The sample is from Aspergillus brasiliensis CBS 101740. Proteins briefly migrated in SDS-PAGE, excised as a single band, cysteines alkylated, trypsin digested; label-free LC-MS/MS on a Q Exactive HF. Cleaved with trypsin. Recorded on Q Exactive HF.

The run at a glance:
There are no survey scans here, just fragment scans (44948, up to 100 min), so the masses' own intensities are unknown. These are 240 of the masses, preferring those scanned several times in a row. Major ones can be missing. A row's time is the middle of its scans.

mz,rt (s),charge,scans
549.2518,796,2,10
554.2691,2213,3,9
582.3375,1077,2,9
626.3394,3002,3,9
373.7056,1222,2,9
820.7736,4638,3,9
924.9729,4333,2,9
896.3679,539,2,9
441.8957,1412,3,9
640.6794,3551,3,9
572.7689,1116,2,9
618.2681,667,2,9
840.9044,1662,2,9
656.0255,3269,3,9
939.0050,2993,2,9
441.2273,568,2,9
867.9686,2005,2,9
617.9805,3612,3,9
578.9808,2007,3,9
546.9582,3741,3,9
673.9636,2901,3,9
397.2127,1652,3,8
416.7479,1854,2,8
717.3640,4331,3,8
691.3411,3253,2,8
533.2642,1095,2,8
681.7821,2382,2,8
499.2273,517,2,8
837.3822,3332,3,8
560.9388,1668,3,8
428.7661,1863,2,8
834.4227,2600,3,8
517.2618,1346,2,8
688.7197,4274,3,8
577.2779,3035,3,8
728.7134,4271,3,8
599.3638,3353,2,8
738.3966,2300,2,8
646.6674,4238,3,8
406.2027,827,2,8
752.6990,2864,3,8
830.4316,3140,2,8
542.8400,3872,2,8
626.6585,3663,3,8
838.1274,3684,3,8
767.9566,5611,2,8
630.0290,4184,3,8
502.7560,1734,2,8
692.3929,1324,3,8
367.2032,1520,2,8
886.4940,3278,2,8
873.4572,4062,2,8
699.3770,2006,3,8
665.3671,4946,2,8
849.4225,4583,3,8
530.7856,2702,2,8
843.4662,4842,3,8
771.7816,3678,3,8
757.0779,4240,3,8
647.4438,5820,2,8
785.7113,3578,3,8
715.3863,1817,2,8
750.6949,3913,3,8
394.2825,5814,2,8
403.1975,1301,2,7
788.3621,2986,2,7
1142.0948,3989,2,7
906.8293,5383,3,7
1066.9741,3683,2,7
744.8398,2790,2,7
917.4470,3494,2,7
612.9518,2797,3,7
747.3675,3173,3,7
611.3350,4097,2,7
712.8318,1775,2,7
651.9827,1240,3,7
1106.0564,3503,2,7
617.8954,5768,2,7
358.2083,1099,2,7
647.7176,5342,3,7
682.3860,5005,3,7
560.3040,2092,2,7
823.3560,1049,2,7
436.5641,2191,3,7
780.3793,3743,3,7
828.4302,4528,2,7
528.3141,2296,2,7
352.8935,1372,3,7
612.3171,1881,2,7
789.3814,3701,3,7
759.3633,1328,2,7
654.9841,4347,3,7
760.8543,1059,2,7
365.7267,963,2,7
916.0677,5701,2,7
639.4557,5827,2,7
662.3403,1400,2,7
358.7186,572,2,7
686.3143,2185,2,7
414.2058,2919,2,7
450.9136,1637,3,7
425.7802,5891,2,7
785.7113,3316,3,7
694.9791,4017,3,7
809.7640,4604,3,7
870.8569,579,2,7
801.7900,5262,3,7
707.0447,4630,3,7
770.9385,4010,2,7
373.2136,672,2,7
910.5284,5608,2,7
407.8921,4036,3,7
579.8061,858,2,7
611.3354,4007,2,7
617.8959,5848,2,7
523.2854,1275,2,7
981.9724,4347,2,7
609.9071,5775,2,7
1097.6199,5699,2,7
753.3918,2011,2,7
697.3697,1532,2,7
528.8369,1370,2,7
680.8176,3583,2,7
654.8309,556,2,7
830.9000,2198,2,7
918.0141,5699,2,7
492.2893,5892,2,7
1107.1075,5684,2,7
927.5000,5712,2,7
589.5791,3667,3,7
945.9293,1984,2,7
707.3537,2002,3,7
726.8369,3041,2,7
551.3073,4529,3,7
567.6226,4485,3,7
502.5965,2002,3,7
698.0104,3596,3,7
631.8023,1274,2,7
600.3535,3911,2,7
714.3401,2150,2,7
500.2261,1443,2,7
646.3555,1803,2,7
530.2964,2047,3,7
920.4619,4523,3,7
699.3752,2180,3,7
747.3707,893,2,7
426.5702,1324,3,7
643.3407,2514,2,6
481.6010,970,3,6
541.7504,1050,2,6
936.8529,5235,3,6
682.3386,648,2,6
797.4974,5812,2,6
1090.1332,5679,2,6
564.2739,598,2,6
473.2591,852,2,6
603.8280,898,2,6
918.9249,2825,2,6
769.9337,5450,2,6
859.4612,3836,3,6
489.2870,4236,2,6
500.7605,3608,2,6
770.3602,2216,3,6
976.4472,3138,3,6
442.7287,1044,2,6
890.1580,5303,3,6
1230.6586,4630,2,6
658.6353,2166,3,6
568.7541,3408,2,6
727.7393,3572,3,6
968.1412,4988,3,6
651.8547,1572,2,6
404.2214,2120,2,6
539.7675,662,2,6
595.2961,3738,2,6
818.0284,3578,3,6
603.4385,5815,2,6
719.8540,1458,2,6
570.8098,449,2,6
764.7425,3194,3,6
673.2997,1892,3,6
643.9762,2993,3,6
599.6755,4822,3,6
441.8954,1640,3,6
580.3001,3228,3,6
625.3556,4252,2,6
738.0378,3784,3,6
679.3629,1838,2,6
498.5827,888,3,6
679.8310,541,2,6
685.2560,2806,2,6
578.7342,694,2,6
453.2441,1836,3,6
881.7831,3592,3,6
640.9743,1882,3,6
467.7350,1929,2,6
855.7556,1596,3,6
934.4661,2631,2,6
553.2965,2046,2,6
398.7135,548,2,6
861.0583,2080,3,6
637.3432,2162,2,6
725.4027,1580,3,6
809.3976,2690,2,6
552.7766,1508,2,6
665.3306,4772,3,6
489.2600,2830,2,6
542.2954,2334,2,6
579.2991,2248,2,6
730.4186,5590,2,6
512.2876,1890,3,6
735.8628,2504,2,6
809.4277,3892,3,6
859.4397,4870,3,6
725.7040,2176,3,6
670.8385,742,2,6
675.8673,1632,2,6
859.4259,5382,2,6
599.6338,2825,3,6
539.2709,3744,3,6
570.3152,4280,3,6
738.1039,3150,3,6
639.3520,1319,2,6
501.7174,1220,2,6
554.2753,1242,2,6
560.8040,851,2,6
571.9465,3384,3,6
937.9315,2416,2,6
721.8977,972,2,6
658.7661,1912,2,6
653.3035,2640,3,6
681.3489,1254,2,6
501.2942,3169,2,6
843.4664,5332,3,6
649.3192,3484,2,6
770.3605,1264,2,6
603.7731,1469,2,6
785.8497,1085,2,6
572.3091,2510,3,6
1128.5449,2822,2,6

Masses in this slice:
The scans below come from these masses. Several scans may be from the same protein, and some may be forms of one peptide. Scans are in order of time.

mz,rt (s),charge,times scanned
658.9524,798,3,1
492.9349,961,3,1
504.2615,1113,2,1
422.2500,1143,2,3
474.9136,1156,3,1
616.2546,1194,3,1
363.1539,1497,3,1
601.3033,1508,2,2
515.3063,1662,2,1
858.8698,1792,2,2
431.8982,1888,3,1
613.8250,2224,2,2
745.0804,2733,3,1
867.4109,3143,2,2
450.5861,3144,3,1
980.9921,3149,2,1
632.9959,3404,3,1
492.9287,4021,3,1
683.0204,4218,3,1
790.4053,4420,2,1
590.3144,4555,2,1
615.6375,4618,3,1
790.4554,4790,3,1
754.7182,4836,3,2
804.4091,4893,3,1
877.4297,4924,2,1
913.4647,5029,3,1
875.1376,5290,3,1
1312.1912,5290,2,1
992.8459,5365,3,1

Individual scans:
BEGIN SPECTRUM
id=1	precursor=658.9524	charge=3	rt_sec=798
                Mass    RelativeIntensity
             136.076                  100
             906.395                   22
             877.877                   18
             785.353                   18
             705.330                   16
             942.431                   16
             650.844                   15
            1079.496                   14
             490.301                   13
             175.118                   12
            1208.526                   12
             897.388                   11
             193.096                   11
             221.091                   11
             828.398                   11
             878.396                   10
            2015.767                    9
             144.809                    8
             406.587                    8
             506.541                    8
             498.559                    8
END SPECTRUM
Peaks accounted for:
m/z 136.076: immonium Y
m/z 193.096: a2
m/z 221.091: b2
m/z 828.398: y6
m/z 877.877: y14(2+)
m/z 897.388: y15-H2O(2+)
m/z 906.395: y15(2+)
m/z 942.431: y7
m/z 1079.496: y8
m/z 1208.526: y9
Best candidate: YGGEC[+57.0215]SLEHNTC[+57.0215]TYRK (probable)
Source protein: Antifungal protein (ASPBRDRAFT_41941, A0A1L9UKQ3)

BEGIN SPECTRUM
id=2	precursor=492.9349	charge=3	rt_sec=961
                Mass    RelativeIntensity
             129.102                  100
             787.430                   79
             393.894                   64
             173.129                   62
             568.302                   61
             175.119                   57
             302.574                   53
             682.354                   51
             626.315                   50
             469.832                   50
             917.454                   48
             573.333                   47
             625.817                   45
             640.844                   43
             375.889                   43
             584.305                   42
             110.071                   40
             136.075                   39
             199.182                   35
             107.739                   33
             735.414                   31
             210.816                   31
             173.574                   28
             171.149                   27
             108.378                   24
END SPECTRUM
Peaks accounted for:
m/z 110.071: immonium H
m/z 175.119: y1
m/z 199.182: a2
m/z 568.302: b5
m/z 625.817: y10(2+)
m/z 626.315: y10(2+) 13C
m/z 682.354: y11(2+)
Best candidate: LLDEPERHQIAR (probable)
Source protein: Transcription elongation factor Spt6 (ASPBRDRAFT_168088, A0A1L9V3E8)

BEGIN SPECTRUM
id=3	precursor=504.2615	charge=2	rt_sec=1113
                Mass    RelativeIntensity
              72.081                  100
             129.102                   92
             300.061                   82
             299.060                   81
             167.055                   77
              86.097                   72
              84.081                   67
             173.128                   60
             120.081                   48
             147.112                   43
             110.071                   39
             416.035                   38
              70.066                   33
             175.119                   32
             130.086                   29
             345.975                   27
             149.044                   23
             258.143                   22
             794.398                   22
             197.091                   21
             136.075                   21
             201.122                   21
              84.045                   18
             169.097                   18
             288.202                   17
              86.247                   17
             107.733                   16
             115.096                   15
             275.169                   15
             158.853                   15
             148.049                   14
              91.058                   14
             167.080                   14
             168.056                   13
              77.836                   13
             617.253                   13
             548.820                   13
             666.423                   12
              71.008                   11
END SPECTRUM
Peaks accounted for: nothing assigned
Best candidate: unidentified

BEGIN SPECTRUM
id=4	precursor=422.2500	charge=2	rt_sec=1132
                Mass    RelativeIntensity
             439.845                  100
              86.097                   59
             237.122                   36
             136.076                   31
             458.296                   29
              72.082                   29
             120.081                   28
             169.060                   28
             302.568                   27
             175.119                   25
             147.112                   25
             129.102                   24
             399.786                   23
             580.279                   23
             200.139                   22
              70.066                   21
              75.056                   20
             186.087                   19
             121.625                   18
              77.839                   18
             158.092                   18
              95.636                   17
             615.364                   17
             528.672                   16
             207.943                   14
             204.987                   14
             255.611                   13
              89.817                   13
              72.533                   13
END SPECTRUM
Peaks accounted for: nothing assigned
Best candidate: unidentified

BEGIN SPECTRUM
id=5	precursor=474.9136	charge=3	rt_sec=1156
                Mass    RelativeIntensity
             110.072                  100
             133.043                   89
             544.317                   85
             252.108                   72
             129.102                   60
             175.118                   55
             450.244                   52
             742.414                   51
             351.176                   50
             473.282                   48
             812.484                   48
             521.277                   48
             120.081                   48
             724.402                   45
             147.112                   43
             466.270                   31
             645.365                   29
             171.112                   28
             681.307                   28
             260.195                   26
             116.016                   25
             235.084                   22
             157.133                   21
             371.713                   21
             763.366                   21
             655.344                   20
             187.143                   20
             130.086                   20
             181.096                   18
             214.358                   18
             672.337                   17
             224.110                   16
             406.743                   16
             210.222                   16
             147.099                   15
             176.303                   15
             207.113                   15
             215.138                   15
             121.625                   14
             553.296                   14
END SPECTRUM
Peaks accounted for:
m/z 110.072: immonium H
m/z 133.043: immonium C(cam)
m/z 171.112: int VA
m/z 175.118: y1
m/z 224.110: a2
m/z 235.084: b2-NH3
m/z 252.108: b2
m/z 351.176: b3
m/z 371.713: y7(2+)
m/z 450.244: b4
m/z 473.282: y4
m/z 521.277: b5
m/z 544.317: y5
m/z 645.365: y6
m/z 681.307: b6
m/z 724.402: y7-H2O
m/z 742.414: y7
Best candidate: NHVVAC[+57.0215]PTAANLR (confident)
Source protein: Antifungal protein (ASPBRDRAFT_41941, A0A1L9UKQ3)

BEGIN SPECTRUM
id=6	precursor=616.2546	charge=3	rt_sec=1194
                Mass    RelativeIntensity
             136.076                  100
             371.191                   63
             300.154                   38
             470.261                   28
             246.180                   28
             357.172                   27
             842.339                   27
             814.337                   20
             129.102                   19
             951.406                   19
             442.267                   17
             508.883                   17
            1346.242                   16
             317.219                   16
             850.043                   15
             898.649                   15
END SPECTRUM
Compared with scan 1, the neutral mass is about 128.09 Da lighter. Moved by the same mass, divided by the ion's charge: scan 1's y7 to 814.337 (y6 here), y8 to 951.406 (y7 here), y15(2+) to 842.339 (y14(2+) here).
Peaks accounted for:
m/z 136.076: immonium Y
m/z 814.337: y6
m/z 842.339: y14(2+)
m/z 951.406: y7
Best candidate: YGGEC[+57.0215]SLEHNTC[+57.0215]TYR (possible)
Source protein: Antifungal protein (ASPBRDRAFT_41941, A0A1L9UKQ3), if the peptide is right

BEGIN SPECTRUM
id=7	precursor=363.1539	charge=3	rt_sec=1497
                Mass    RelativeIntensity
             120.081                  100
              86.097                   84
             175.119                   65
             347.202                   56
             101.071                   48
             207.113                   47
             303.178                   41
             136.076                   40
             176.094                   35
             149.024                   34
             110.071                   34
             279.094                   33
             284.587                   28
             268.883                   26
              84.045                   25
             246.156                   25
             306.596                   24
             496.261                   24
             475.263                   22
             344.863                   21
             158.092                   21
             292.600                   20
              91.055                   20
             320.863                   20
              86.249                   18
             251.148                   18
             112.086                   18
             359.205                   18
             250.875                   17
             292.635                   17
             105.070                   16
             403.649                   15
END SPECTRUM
Peaks accounted for: nothing assigned
Best candidate: not identified

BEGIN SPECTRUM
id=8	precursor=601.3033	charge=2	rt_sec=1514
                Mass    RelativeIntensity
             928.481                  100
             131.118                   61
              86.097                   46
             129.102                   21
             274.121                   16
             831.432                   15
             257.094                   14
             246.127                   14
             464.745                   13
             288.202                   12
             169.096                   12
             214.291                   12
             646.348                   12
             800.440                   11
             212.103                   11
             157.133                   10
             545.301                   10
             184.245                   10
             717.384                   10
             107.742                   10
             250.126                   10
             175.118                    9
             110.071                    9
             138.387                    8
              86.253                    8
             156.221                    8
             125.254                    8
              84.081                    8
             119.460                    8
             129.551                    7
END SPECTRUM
Peaks accounted for:
m/z 86.097: immonium L/I
m/z 175.118: y1
m/z 212.103: int PN
m/z 246.127: a2
m/z 274.121: b2
m/z 288.202: y2
m/z 464.745: y9(2+)
m/z 545.301: y5
m/z 646.348: y6
m/z 717.384: y7
m/z 831.432: y8
m/z 928.481: y9
Best candidate: LC[+57.0215]PNATGAELR (confident)
Source protein: 26S proteasome regulatory subunit 7 homolog (ASPBRDRAFT_168694, A0A1L9UVK0)

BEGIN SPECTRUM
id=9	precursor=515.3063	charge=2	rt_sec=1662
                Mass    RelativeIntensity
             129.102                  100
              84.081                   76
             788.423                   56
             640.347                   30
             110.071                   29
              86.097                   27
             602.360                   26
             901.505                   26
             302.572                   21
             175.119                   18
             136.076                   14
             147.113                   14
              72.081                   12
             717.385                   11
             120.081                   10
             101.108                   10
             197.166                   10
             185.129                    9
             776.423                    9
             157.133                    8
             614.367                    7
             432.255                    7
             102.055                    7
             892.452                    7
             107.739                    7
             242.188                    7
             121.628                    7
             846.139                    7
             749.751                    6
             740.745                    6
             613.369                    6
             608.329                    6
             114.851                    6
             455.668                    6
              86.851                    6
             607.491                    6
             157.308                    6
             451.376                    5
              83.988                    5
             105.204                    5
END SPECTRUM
Peaks accounted for:
m/z 84.081: immonium K-NH3
m/z 86.097: immonium L/I
m/z 101.108: a1
m/z 175.119: y1
m/z 242.188: b2
m/z 432.255: y4
m/z 602.360: y6
m/z 717.385: y7
m/z 788.423: y8
m/z 901.505: y9
Best candidate: KLADGILSGR (confident)
Source protein: Ubiquitin carboxyl-terminal hydrolase (ASPBRDRAFT_191639, A0A1L9UV15)

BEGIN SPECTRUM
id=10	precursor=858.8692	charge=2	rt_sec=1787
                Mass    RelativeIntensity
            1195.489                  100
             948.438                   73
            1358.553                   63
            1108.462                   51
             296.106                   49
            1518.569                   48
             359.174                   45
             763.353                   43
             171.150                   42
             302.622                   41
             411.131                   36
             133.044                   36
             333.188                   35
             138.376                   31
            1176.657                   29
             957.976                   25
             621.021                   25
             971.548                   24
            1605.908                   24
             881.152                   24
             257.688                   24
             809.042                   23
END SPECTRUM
Peaks accounted for:
m/z 133.044: immonium C(cam)
m/z 171.150: a2
m/z 333.188: y3
m/z 359.174: b3
m/z 411.131: int C[+57.0215]YS
m/z 763.353: y7
m/z 948.438: y9
m/z 1108.462: y10
m/z 1195.489: y11
m/z 1358.553: y12
m/z 1518.569: y13
Best candidate: VVC[+57.0215]YSC[+57.0215]GQSDLDASR (confident)
Source protein: Ubiquitin carboxyl-terminal hydrolase (ASPBRDRAFT_191639, A0A1L9UV15)

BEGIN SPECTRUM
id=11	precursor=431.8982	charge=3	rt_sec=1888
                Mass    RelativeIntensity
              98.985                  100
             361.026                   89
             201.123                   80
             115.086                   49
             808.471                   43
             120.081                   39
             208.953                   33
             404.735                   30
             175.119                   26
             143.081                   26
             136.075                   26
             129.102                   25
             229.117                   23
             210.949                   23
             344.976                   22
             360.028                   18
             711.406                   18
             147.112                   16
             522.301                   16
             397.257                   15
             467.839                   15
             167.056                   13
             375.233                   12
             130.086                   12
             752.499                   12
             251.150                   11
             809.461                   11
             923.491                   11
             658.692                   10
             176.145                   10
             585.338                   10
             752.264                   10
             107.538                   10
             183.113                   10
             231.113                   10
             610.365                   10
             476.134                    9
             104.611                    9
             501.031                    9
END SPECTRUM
Peaks accounted for:
m/z 115.086: a2
m/z 129.102: y1-H2O
m/z 130.086: y1-NH3
m/z 143.081: b2
m/z 147.112: y1
m/z 397.257: y3
m/z 404.735: y7(2+)
m/z 610.365: y5
m/z 711.406: y6
m/z 808.471: y7
m/z 923.491: y8
Best candidate: AADLDPTNVHIK (confident)
Source protein: Uncharacterized protein (ASPBRDRAFT_51995, A0A1L9UXH1)

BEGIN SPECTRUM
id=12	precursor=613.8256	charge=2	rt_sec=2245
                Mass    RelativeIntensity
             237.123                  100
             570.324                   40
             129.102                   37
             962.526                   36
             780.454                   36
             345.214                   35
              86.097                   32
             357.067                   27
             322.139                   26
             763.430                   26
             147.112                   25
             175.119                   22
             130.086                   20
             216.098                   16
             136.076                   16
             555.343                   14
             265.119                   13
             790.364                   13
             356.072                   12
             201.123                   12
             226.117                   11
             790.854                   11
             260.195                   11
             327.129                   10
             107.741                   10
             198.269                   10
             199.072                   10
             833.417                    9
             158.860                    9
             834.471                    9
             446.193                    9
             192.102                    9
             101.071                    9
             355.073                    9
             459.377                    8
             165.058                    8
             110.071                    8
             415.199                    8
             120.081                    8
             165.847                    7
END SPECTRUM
Peaks accounted for:
m/z 86.097: immonium L/I
m/z 129.102: y1-H2O
m/z 130.086: y1-NH3
m/z 136.076: immonium Y
m/z 147.112: y1
m/z 237.123: a2
m/z 260.195: y2
m/z 265.119: b2
m/z 322.139: b3
m/z 763.430: y7
m/z 834.471: y8
m/z 962.526: y10
Best candidate: TYGAAPYATALK (confident)
Source protein: 26S proteasome regulatory subunit 7 homolog (ASPBRDRAFT_168694, A0A1L9UVK0)

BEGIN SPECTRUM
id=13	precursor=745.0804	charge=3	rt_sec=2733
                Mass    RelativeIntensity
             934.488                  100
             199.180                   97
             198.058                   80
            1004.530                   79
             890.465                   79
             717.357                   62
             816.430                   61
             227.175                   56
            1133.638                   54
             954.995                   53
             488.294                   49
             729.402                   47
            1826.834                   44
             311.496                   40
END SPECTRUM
Peaks accounted for:
m/z 199.180: a2
m/z 227.175: b2
m/z 729.402: y13(2+)
m/z 816.430: y15(2+)
m/z 934.488: y8
m/z 1133.638: y10
Best candidate: IIVEFSSPNIAKPFHAGHLR (probable)
Source protein: arginine--tRNA ligase (ASPBRDRAFT_26772, A0A1L9UXA7)

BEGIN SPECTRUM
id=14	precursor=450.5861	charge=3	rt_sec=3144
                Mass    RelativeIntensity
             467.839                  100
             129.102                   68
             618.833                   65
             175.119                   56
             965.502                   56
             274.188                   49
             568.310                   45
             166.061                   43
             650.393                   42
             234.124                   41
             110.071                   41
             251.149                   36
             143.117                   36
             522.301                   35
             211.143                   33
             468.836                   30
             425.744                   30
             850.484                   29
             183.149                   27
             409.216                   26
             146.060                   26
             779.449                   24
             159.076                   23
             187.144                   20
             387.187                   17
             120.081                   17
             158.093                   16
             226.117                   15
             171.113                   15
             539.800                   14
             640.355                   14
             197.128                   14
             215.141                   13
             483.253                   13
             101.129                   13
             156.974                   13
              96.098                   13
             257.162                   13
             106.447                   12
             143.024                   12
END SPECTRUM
Peaks accounted for:
m/z 120.081: immonium F
m/z 143.117: int GL-CO
m/z 158.093: y1-NH3
m/z 159.076: int TG
m/z 171.113: int GL
m/z 175.119: y1
m/z 187.144: a2
m/z 197.128: b2-H2O
m/z 215.141: b2
m/z 387.187: int TGLD
m/z 409.216: y3
m/z 425.744: y7(2+)
m/z 483.253: y8(2+)
m/z 522.301: y4
m/z 539.800: y9(2+)
m/z 568.310: y10(2+)
m/z 618.833: y11(2+)
m/z 650.393: y5
m/z 779.449: y6
m/z 850.484: y7
m/z 965.502: y8
Best candidate: ITGLDAEKIFSR (confident)
Source protein: arginine--tRNA ligase (ASPBRDRAFT_26772, A0A1L9UXA7)

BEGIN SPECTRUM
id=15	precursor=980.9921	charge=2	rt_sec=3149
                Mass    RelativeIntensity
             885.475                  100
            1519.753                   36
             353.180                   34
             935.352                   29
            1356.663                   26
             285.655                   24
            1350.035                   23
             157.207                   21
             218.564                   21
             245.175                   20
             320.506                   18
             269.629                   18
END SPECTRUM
Peaks accounted for:
m/z 353.180: b3-NH3
m/z 885.475: y8
m/z 1356.663: y12
m/z 1519.753: y13
Best candidate: QLQAYEDQVPQVASEVR as its M+1 isotope (possible)
Source protein: Actin cytoskeleton-regulatory complex protein PAN1 (ASPBRDRAFT_59463, A0A1L9U4R9), if the peptide is right

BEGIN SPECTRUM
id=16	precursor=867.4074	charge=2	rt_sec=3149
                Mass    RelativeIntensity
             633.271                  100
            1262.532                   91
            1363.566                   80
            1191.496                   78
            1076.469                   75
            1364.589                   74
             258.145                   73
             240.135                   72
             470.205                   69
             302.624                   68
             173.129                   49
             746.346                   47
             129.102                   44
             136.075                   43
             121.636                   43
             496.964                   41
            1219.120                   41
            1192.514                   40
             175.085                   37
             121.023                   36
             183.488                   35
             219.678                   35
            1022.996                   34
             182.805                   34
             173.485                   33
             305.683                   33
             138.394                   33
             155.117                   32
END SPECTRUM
Peaks accounted for:
m/z 129.102: y1-H2O
m/z 136.075: immonium Y
m/z 240.135: b3-H2O
m/z 258.145: b3
m/z 470.205: y3
m/z 633.271: y4
m/z 746.346: y5
m/z 1076.469: y9
m/z 1191.496: y10
m/z 1262.532: y11
m/z 1363.566: y12
Best candidate: LGSITADGSADIYC[+57.0215]YK (confident)
Source protein: Ubiquitin carboxyl-terminal hydrolase (ASPBRDRAFT_191639, A0A1L9UV15)

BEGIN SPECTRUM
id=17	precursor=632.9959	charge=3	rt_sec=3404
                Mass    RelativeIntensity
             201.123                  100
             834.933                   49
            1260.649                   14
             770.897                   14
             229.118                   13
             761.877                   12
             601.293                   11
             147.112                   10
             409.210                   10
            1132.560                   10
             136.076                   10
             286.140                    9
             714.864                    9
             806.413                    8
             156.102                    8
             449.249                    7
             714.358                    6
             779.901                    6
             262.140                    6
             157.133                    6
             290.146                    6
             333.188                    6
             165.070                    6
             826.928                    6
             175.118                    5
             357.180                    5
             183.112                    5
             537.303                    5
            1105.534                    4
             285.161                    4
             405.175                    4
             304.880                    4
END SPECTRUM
Peaks accounted for:
m/z 136.076: immonium Y
m/z 147.112: y1
m/z 201.123: a2
m/z 229.118: b2
m/z 262.140: y2
m/z 286.140: b3
m/z 357.180: b4
m/z 409.210: y3
m/z 537.303: y4
m/z 714.358: y11(2+)
m/z 714.864: y11(2+) 13C
m/z 770.897: y12(2+)
m/z 806.413: y13(2+)
m/z 834.933: y14(2+)
Best candidate: DIGAILEREEAYKFDK (confident)
Source protein: arginine--tRNA ligase (ASPBRDRAFT_26772, A0A1L9UXA7)

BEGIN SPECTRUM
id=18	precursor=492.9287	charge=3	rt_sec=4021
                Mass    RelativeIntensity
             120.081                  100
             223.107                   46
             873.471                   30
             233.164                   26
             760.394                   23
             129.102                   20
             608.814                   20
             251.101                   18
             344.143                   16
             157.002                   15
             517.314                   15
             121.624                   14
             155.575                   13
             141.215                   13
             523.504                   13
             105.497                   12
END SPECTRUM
Peaks accounted for:
m/z 120.081: immonium F
m/z 129.102: y1-H2O
m/z 233.164: a2
m/z 344.143: int LDD
m/z 517.314: y4
m/z 608.814: y10(2+)
m/z 760.394: y6
m/z 873.471: y7
Best candidate: FLDDILQDVRDK (probable)
Source protein: arginine--tRNA ligase (ASPBRDRAFT_26772, A0A1L9UXA7)

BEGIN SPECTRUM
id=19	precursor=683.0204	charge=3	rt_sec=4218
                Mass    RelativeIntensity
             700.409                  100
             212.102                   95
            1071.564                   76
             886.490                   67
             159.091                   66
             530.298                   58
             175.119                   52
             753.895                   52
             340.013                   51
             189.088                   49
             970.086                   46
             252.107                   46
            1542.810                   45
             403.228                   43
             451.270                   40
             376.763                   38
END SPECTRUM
Peaks accounted for:
m/z 159.091: immonium W
m/z 175.119: y1
m/z 189.088: a2
m/z 212.102: int PN
m/z 252.107: int NH
m/z 530.298: y5
m/z 700.409: y7
m/z 753.895: y14(2+)
m/z 886.490: y8
m/z 1071.564: y10
Best candidate: TDPNLANHLANWGINLAGR (probable)
Source protein: Ubiquitin carboxyl-terminal hydrolase (ASPBRDRAFT_191639, A0A1L9UV15)

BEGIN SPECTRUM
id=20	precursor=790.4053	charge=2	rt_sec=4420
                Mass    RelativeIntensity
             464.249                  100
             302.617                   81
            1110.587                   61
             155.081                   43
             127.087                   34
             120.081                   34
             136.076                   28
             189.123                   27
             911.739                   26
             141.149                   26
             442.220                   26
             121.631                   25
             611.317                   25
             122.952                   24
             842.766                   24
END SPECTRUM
Peaks accounted for:
m/z 120.081: immonium F
m/z 127.087: a2
m/z 136.076: immonium Y
m/z 155.081: b2
m/z 464.249: y4
m/z 611.317: y5
m/z 1110.587: y10
Best candidate: GPESVGLDITFPGYK (probable)
Source protein: alpha-glucosidase (ASPBRDRAFT_130580, A0A1L9UCF5)

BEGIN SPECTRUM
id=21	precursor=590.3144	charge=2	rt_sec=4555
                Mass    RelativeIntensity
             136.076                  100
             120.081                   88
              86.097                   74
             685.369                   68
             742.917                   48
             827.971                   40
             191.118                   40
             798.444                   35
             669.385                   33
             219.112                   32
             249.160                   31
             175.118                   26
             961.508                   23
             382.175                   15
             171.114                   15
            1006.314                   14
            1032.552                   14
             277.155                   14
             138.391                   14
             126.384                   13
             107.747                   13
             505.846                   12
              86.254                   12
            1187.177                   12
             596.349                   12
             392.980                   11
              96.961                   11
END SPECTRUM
Peaks accounted for:
m/z 86.097: immonium L/I
m/z 120.081: immonium F
m/z 136.076: immonium Y
m/z 175.118: y1
m/z 191.118: a2
m/z 219.112: b2
m/z 249.160: int YI-CO
m/z 277.155: int YI
m/z 382.175: b3
m/z 685.369: y5
m/z 798.444: y6
m/z 961.508: y7
m/z 1032.552: y8
Best candidate: FAYIYIFSR (confident)
Source protein: Ubiquitin carboxyl-terminal hydrolase (ASPBRDRAFT_191639, A0A1L9UV15)

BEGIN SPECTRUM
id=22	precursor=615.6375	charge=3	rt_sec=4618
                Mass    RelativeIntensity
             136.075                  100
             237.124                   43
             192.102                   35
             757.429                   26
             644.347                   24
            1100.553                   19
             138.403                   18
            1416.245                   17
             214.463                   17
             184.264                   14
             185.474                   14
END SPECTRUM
Peaks accounted for:
m/z 136.075: immonium Y
m/z 237.124: a2
m/z 644.347: y5
m/z 757.429: y6
m/z 1100.553: y9
Best candidate: YTYSDLDDLIFNHVK as its M+2 isotope (possible)
Source protein: Transcription elongation factor Spt6 (ASPBRDRAFT_168088, A0A1L9V3E8), if the peptide is right

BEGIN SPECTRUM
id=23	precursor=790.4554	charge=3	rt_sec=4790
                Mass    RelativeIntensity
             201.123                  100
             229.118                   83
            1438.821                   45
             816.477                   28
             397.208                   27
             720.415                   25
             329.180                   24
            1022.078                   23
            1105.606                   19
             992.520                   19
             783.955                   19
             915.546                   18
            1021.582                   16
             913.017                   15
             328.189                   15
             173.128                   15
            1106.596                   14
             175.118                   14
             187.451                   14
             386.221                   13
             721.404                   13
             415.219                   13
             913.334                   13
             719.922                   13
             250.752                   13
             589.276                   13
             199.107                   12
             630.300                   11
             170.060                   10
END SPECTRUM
Peaks accounted for:
m/z 201.123: a2
m/z 229.118: b2
m/z 328.189: b3
m/z 329.180: int SIQ
m/z 397.208: b4-H2O
m/z 415.219: b4
m/z 719.922: y13(2+)
m/z 783.955: y14(2+)
m/z 816.477: y7
m/z 913.017: y16-NH3(2+)
m/z 915.546: y8
m/z 1021.582: y18(2+)
m/z 1022.078: y18(2+) 13C
m/z 1438.821: y13
Best candidate: DIVSIQFKPGQQLVSQDLLLK (probable)
Source protein: Transcription elongation factor Spt6 (ASPBRDRAFT_168088, A0A1L9V3E8)

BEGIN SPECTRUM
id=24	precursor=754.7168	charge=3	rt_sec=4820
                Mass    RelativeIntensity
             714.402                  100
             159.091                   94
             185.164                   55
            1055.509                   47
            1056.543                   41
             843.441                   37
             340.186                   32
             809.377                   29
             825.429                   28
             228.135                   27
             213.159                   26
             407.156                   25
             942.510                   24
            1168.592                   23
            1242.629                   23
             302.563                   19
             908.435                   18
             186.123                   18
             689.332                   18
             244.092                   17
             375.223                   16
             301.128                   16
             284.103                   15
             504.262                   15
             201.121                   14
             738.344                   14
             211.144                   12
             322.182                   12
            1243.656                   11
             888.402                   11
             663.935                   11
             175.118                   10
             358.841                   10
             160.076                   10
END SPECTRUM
Peaks accounted for: nothing assigned
Best candidate: no peptide assigned

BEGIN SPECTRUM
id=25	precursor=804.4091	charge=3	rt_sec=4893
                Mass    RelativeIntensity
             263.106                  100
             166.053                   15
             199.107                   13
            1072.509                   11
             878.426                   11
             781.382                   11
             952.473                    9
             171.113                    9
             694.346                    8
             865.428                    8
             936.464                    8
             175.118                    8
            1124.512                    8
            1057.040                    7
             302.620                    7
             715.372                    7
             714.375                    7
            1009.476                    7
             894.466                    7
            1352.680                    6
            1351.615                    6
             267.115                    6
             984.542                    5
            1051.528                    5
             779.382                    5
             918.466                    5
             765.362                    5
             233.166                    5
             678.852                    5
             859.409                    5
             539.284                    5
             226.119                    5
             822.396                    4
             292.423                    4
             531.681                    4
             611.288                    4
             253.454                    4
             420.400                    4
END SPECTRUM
Peaks accounted for:
m/z 175.118: y1
m/z 539.284: b5
m/z 694.346: y6
m/z 781.382: y7
m/z 878.426: b16-NH3(2+)
m/z 894.466: y8
m/z 1009.476: y9
m/z 1051.528: b19-H2O(2+)
m/z 1057.040: y18(2+)
m/z 1124.512: y10
Best candidate: APQLEPFFKQVDDLSGSFIDR as its M+2 isotope (probable)
Source protein: Peptidase M20 dimerisation domain-containing protein (ASPBRDRAFT_37634, A0A1L9V3I0)

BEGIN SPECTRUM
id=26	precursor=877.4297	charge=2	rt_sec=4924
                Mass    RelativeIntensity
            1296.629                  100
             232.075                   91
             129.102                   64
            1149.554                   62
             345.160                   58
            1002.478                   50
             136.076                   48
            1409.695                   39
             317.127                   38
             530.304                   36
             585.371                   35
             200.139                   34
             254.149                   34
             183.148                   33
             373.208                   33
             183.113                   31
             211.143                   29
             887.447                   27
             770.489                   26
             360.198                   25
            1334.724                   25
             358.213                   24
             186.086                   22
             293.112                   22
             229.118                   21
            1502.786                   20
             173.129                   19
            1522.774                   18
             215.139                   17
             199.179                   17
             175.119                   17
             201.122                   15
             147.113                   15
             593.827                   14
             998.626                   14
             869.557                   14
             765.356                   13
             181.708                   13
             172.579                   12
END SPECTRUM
Peaks accounted for:
m/z 175.119: y1
m/z 186.086: int GGA
m/z 201.122: int ID-CO
m/z 229.118: int ID
m/z 232.075: b2
m/z 345.160: b3
m/z 360.198: y4
m/z 530.304: y6
m/z 887.447: y9
m/z 1002.478: y10
m/z 1149.554: y11
m/z 1296.629: y12
m/z 1409.695: y13
m/z 1522.774: y14
Best candidate: AC[+57.0215]IIFFDEIDAVGGAR (confident)
Source protein: 26S proteasome regulatory subunit 7 homolog (ASPBRDRAFT_168694, A0A1L9UVK0)

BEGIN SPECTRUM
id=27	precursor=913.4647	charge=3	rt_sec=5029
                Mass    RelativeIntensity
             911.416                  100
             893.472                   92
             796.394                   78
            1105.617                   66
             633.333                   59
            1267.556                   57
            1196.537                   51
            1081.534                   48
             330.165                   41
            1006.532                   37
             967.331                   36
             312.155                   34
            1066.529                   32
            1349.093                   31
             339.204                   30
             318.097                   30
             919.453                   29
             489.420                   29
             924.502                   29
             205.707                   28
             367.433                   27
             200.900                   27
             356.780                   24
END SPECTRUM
Peaks accounted for:
m/z 312.155: int SIE-H2O
m/z 330.165: int SIE
m/z 633.333: y6
m/z 796.394: y7
m/z 911.416: y8
m/z 924.502: b10-H2O
m/z 1081.534: y10
m/z 1196.537: y11
Best candidate: ALSLGTNATLSIESLADGIDYGSTVNR (possible)
Source protein: Uncharacterized protein (ASPBRDRAFT_123590, A0A1L9ULY6), if the peptide is right

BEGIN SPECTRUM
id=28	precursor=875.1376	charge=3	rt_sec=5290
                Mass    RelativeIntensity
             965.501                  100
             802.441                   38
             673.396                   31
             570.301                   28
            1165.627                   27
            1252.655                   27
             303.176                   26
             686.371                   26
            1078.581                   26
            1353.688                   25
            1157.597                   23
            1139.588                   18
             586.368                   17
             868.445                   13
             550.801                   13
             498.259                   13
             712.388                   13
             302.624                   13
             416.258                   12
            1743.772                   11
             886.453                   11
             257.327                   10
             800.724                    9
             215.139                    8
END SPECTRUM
Peaks accounted for:
m/z 215.139: int IT
m/z 303.176: y3
m/z 416.258: y4
m/z 586.368: y6
m/z 673.396: y7
m/z 712.388: b7
m/z 802.441: y8
m/z 868.445: b9-H2O
m/z 886.453: b9
m/z 965.501: y9
m/z 1078.581: y10
m/z 1139.588: b12-H2O
m/z 1157.597: b12
m/z 1165.627: y11
m/z 1252.655: y12
m/z 1353.688: y13
Best candidate: TPTALDISSITGITSSLYESGLLGAR (probable)
Source protein: HMG box domain-containing protein (ASPBRDRAFT_193750, A0A1L9UTP6)

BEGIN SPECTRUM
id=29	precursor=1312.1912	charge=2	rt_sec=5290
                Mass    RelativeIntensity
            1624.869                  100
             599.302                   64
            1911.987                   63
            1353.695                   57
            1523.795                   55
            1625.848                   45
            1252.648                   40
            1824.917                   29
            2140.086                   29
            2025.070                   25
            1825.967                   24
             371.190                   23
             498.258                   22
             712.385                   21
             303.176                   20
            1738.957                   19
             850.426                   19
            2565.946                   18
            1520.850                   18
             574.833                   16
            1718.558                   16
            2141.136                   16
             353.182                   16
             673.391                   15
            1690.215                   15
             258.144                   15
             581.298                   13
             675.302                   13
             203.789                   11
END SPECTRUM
Same neutral mass as scan 28, at another charge and at about the same time. Recurring here: that scan's b7, y3, y7, y12 and y13.
Peaks accounted for:
m/z 258.144: int SGL
m/z 303.176: y3
m/z 353.182: b4-H2O
m/z 371.190: b4
m/z 581.298: b6-H2O
m/z 599.302: b6
m/z 673.391: y7
m/z 712.385: b7
m/z 1252.648: y12
m/z 1353.695: y13
m/z 1523.795: y15
m/z 1911.987: y19
m/z 2025.070: y20
m/z 2140.086: y21
Best candidate: TPTALDISSITGITSSLYESGLLGAR (probable)
Source protein: HMG box domain-containing protein (ASPBRDRAFT_193750, A0A1L9UTP6)

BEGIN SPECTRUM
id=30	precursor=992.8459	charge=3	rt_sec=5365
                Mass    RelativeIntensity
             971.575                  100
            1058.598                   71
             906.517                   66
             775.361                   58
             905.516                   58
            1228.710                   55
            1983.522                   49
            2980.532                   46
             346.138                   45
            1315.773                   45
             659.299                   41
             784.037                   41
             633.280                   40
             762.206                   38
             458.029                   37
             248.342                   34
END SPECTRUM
Peaks accounted for:
m/z 775.361: b8
m/z 971.575: y9
m/z 1058.598: y10
m/z 1228.710: y12
Best candidate: AFADALDAIPM[+15.9949]TLAENSGLSPIETLASIK as its M+1 isotope (possible); else AFADALDAIPM[+15.9949]TLAEN[+0.9840]SGLSPIETLASIK (unlikely)
The extra dalton could be deamidation or an isotope peak.
Source protein: T-complex protein 1 subunit epsilon (ASPBRDRAFT_36852, A0A1L9V1G1), if the peptide is right

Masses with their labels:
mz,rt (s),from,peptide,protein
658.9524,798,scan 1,YGGEC[+57.0215]SLEHNTC[+57.0215]TYRK,Antifungal protein (A0A1L9UKQ3)
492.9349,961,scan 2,LLDEPERHQIAR,Transcription elongation factor Spt6 (A0A1L9V3E8)
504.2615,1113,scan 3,no label,-
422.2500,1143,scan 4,no label,-
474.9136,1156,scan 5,NHVVAC[+57.0215]PTAANLR,Antifungal protein (A0A1L9UKQ3)
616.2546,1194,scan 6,YGGEC[+57.0215]SLEHNTC[+57.0215]TYR (uncertain),"Antifungal protein (A0A1L9UKQ3), if the peptide is right"
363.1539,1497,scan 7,no label,-
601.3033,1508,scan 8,LC[+57.0215]PNATGAELR,26S proteasome regulatory subunit 7 homolog (A0A1L9UVK0)
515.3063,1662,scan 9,KLADGILSGR,Ubiquitin carboxyl-terminal hydrolase (A0A1L9UV15)
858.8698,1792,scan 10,VVC[+57.0215]YSC[+57.0215]GQSDLDASR,Ubiquitin carboxyl-terminal hydrolase (A0A1L9UV15)
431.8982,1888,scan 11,AADLDPTNVHIK,Uncharacterized protein (A0A1L9UXH1)
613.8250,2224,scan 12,TYGAAPYATALK,26S proteasome regulatory subunit 7 homolog (A0A1L9UVK0)
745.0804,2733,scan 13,IIVEFSSPNIAKPFHAGHLR,arginine--tRNA ligase (A0A1L9UXA7)
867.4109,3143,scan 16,LGSITADGSADIYC[+57.0215]YK,Ubiquitin carboxyl-terminal hydrolase (A0A1L9UV15)
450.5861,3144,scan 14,ITGLDAEKIFSR,arginine--tRNA ligase (A0A1L9UXA7)
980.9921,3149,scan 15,QLQAYEDQVPQVASEVR as its M+1 isotope (uncertain),"Actin cytoskeleton-regulatory complex protein PAN1 (A0A1L9U4R9), if the peptide is right"
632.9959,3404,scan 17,DIGAILEREEAYKFDK,arginine--tRNA ligase (A0A1L9UXA7)
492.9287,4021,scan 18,FLDDILQDVRDK,arginine--tRNA ligase (A0A1L9UXA7)
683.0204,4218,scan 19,TDPNLANHLANWGINLAGR,Ubiquitin carboxyl-terminal hydrolase (A0A1L9UV15)
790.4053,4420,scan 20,GPESVGLDITFPGYK,alpha-glucosidase (A0A1L9UCF5)
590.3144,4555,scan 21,FAYIYIFSR,Ubiquitin carboxyl-terminal hydrolase (A0A1L9UV15)
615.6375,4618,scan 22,YTYSDLDDLIFNHVK as its M+2 isotope (uncertain),"Transcription elongation factor Spt6 (A0A1L9V3E8), if the peptide is right"
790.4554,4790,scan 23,DIVSIQFKPGQQLVSQDLLLK,Transcription elongation factor Spt6 (A0A1L9V3E8)
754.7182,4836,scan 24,no label,-
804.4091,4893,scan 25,APQLEPFFKQVDDLSGSFIDR as its M+2 isotope,Peptidase M20 dimerisation domain-containing protein (A0A1L9V3I0)
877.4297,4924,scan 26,AC[+57.0215]IIFFDEIDAVGGAR,26S proteasome regulatory subunit 7 homolog (A0A1L9UVK0)
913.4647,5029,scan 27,ALSLGTNATLSIESLADGIDYGSTVNR (uncertain),"Uncharacterized protein (A0A1L9ULY6), if the peptide is right"
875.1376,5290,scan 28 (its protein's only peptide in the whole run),TPTALDISSITGITSSLYESGLLGAR,HMG box domain-containing protein (A0A1L9UTP6) (rests on one peptide)
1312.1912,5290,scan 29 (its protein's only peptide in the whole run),TPTALDISSITGITSSLYESGLLGAR,HMG box domain-containing protein (A0A1L9UTP6) (rests on one peptide)
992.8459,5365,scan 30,AFADALDAIPM[+15.9949]TLAENSGLSPIETLASIK as its M+1 isotope (uncertain),"T-complex protein 1 subunit epsilon (A0A1L9V1G1), if the peptide is right"

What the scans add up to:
- Scans 1 and 5: 2 peptides of Antifungal protein (ASPBRDRAFT_41941, A0A1L9UKQ3). These scans cover residues 25-40 and 44-56 of its 79 residues. Scan 6 may belong here too.
- Scans 2 and 23: 2 peptides of Transcription elongation factor Spt6 (ASPBRDRAFT_168088, A0A1L9V3E8). These scans cover residues 270-281 and 872-892 of its 1415 residues. Scan 22 may belong here too.
- Scans 8, 12 and 26: 3 peptides of 26S proteasome regulatory subunit 7 homolog (ASPBRDRAFT_168694, A0A1L9UVK0). These scans cover residues 39-50, 275-290 and 382-392 of its 439 residues.
- Scans 9, 10, 16, 19 and 21: 5 peptides of Ubiquitin carboxyl-terminal hydrolase (ASPBRDRAFT_191639, A0A1L9UV15). These scans cover residues 108-122, 225-240, 246-264, 354-363 and 771-779 of its 780 residues.
- Scans 13, 14, 17 and 18: 4 peptides of arginine--tRNA ligase (ASPBRDRAFT_26772, A0A1L9UXA7). These scans cover residues 49-60, 157-176, 390-405 and 457-468 of its 646 residues.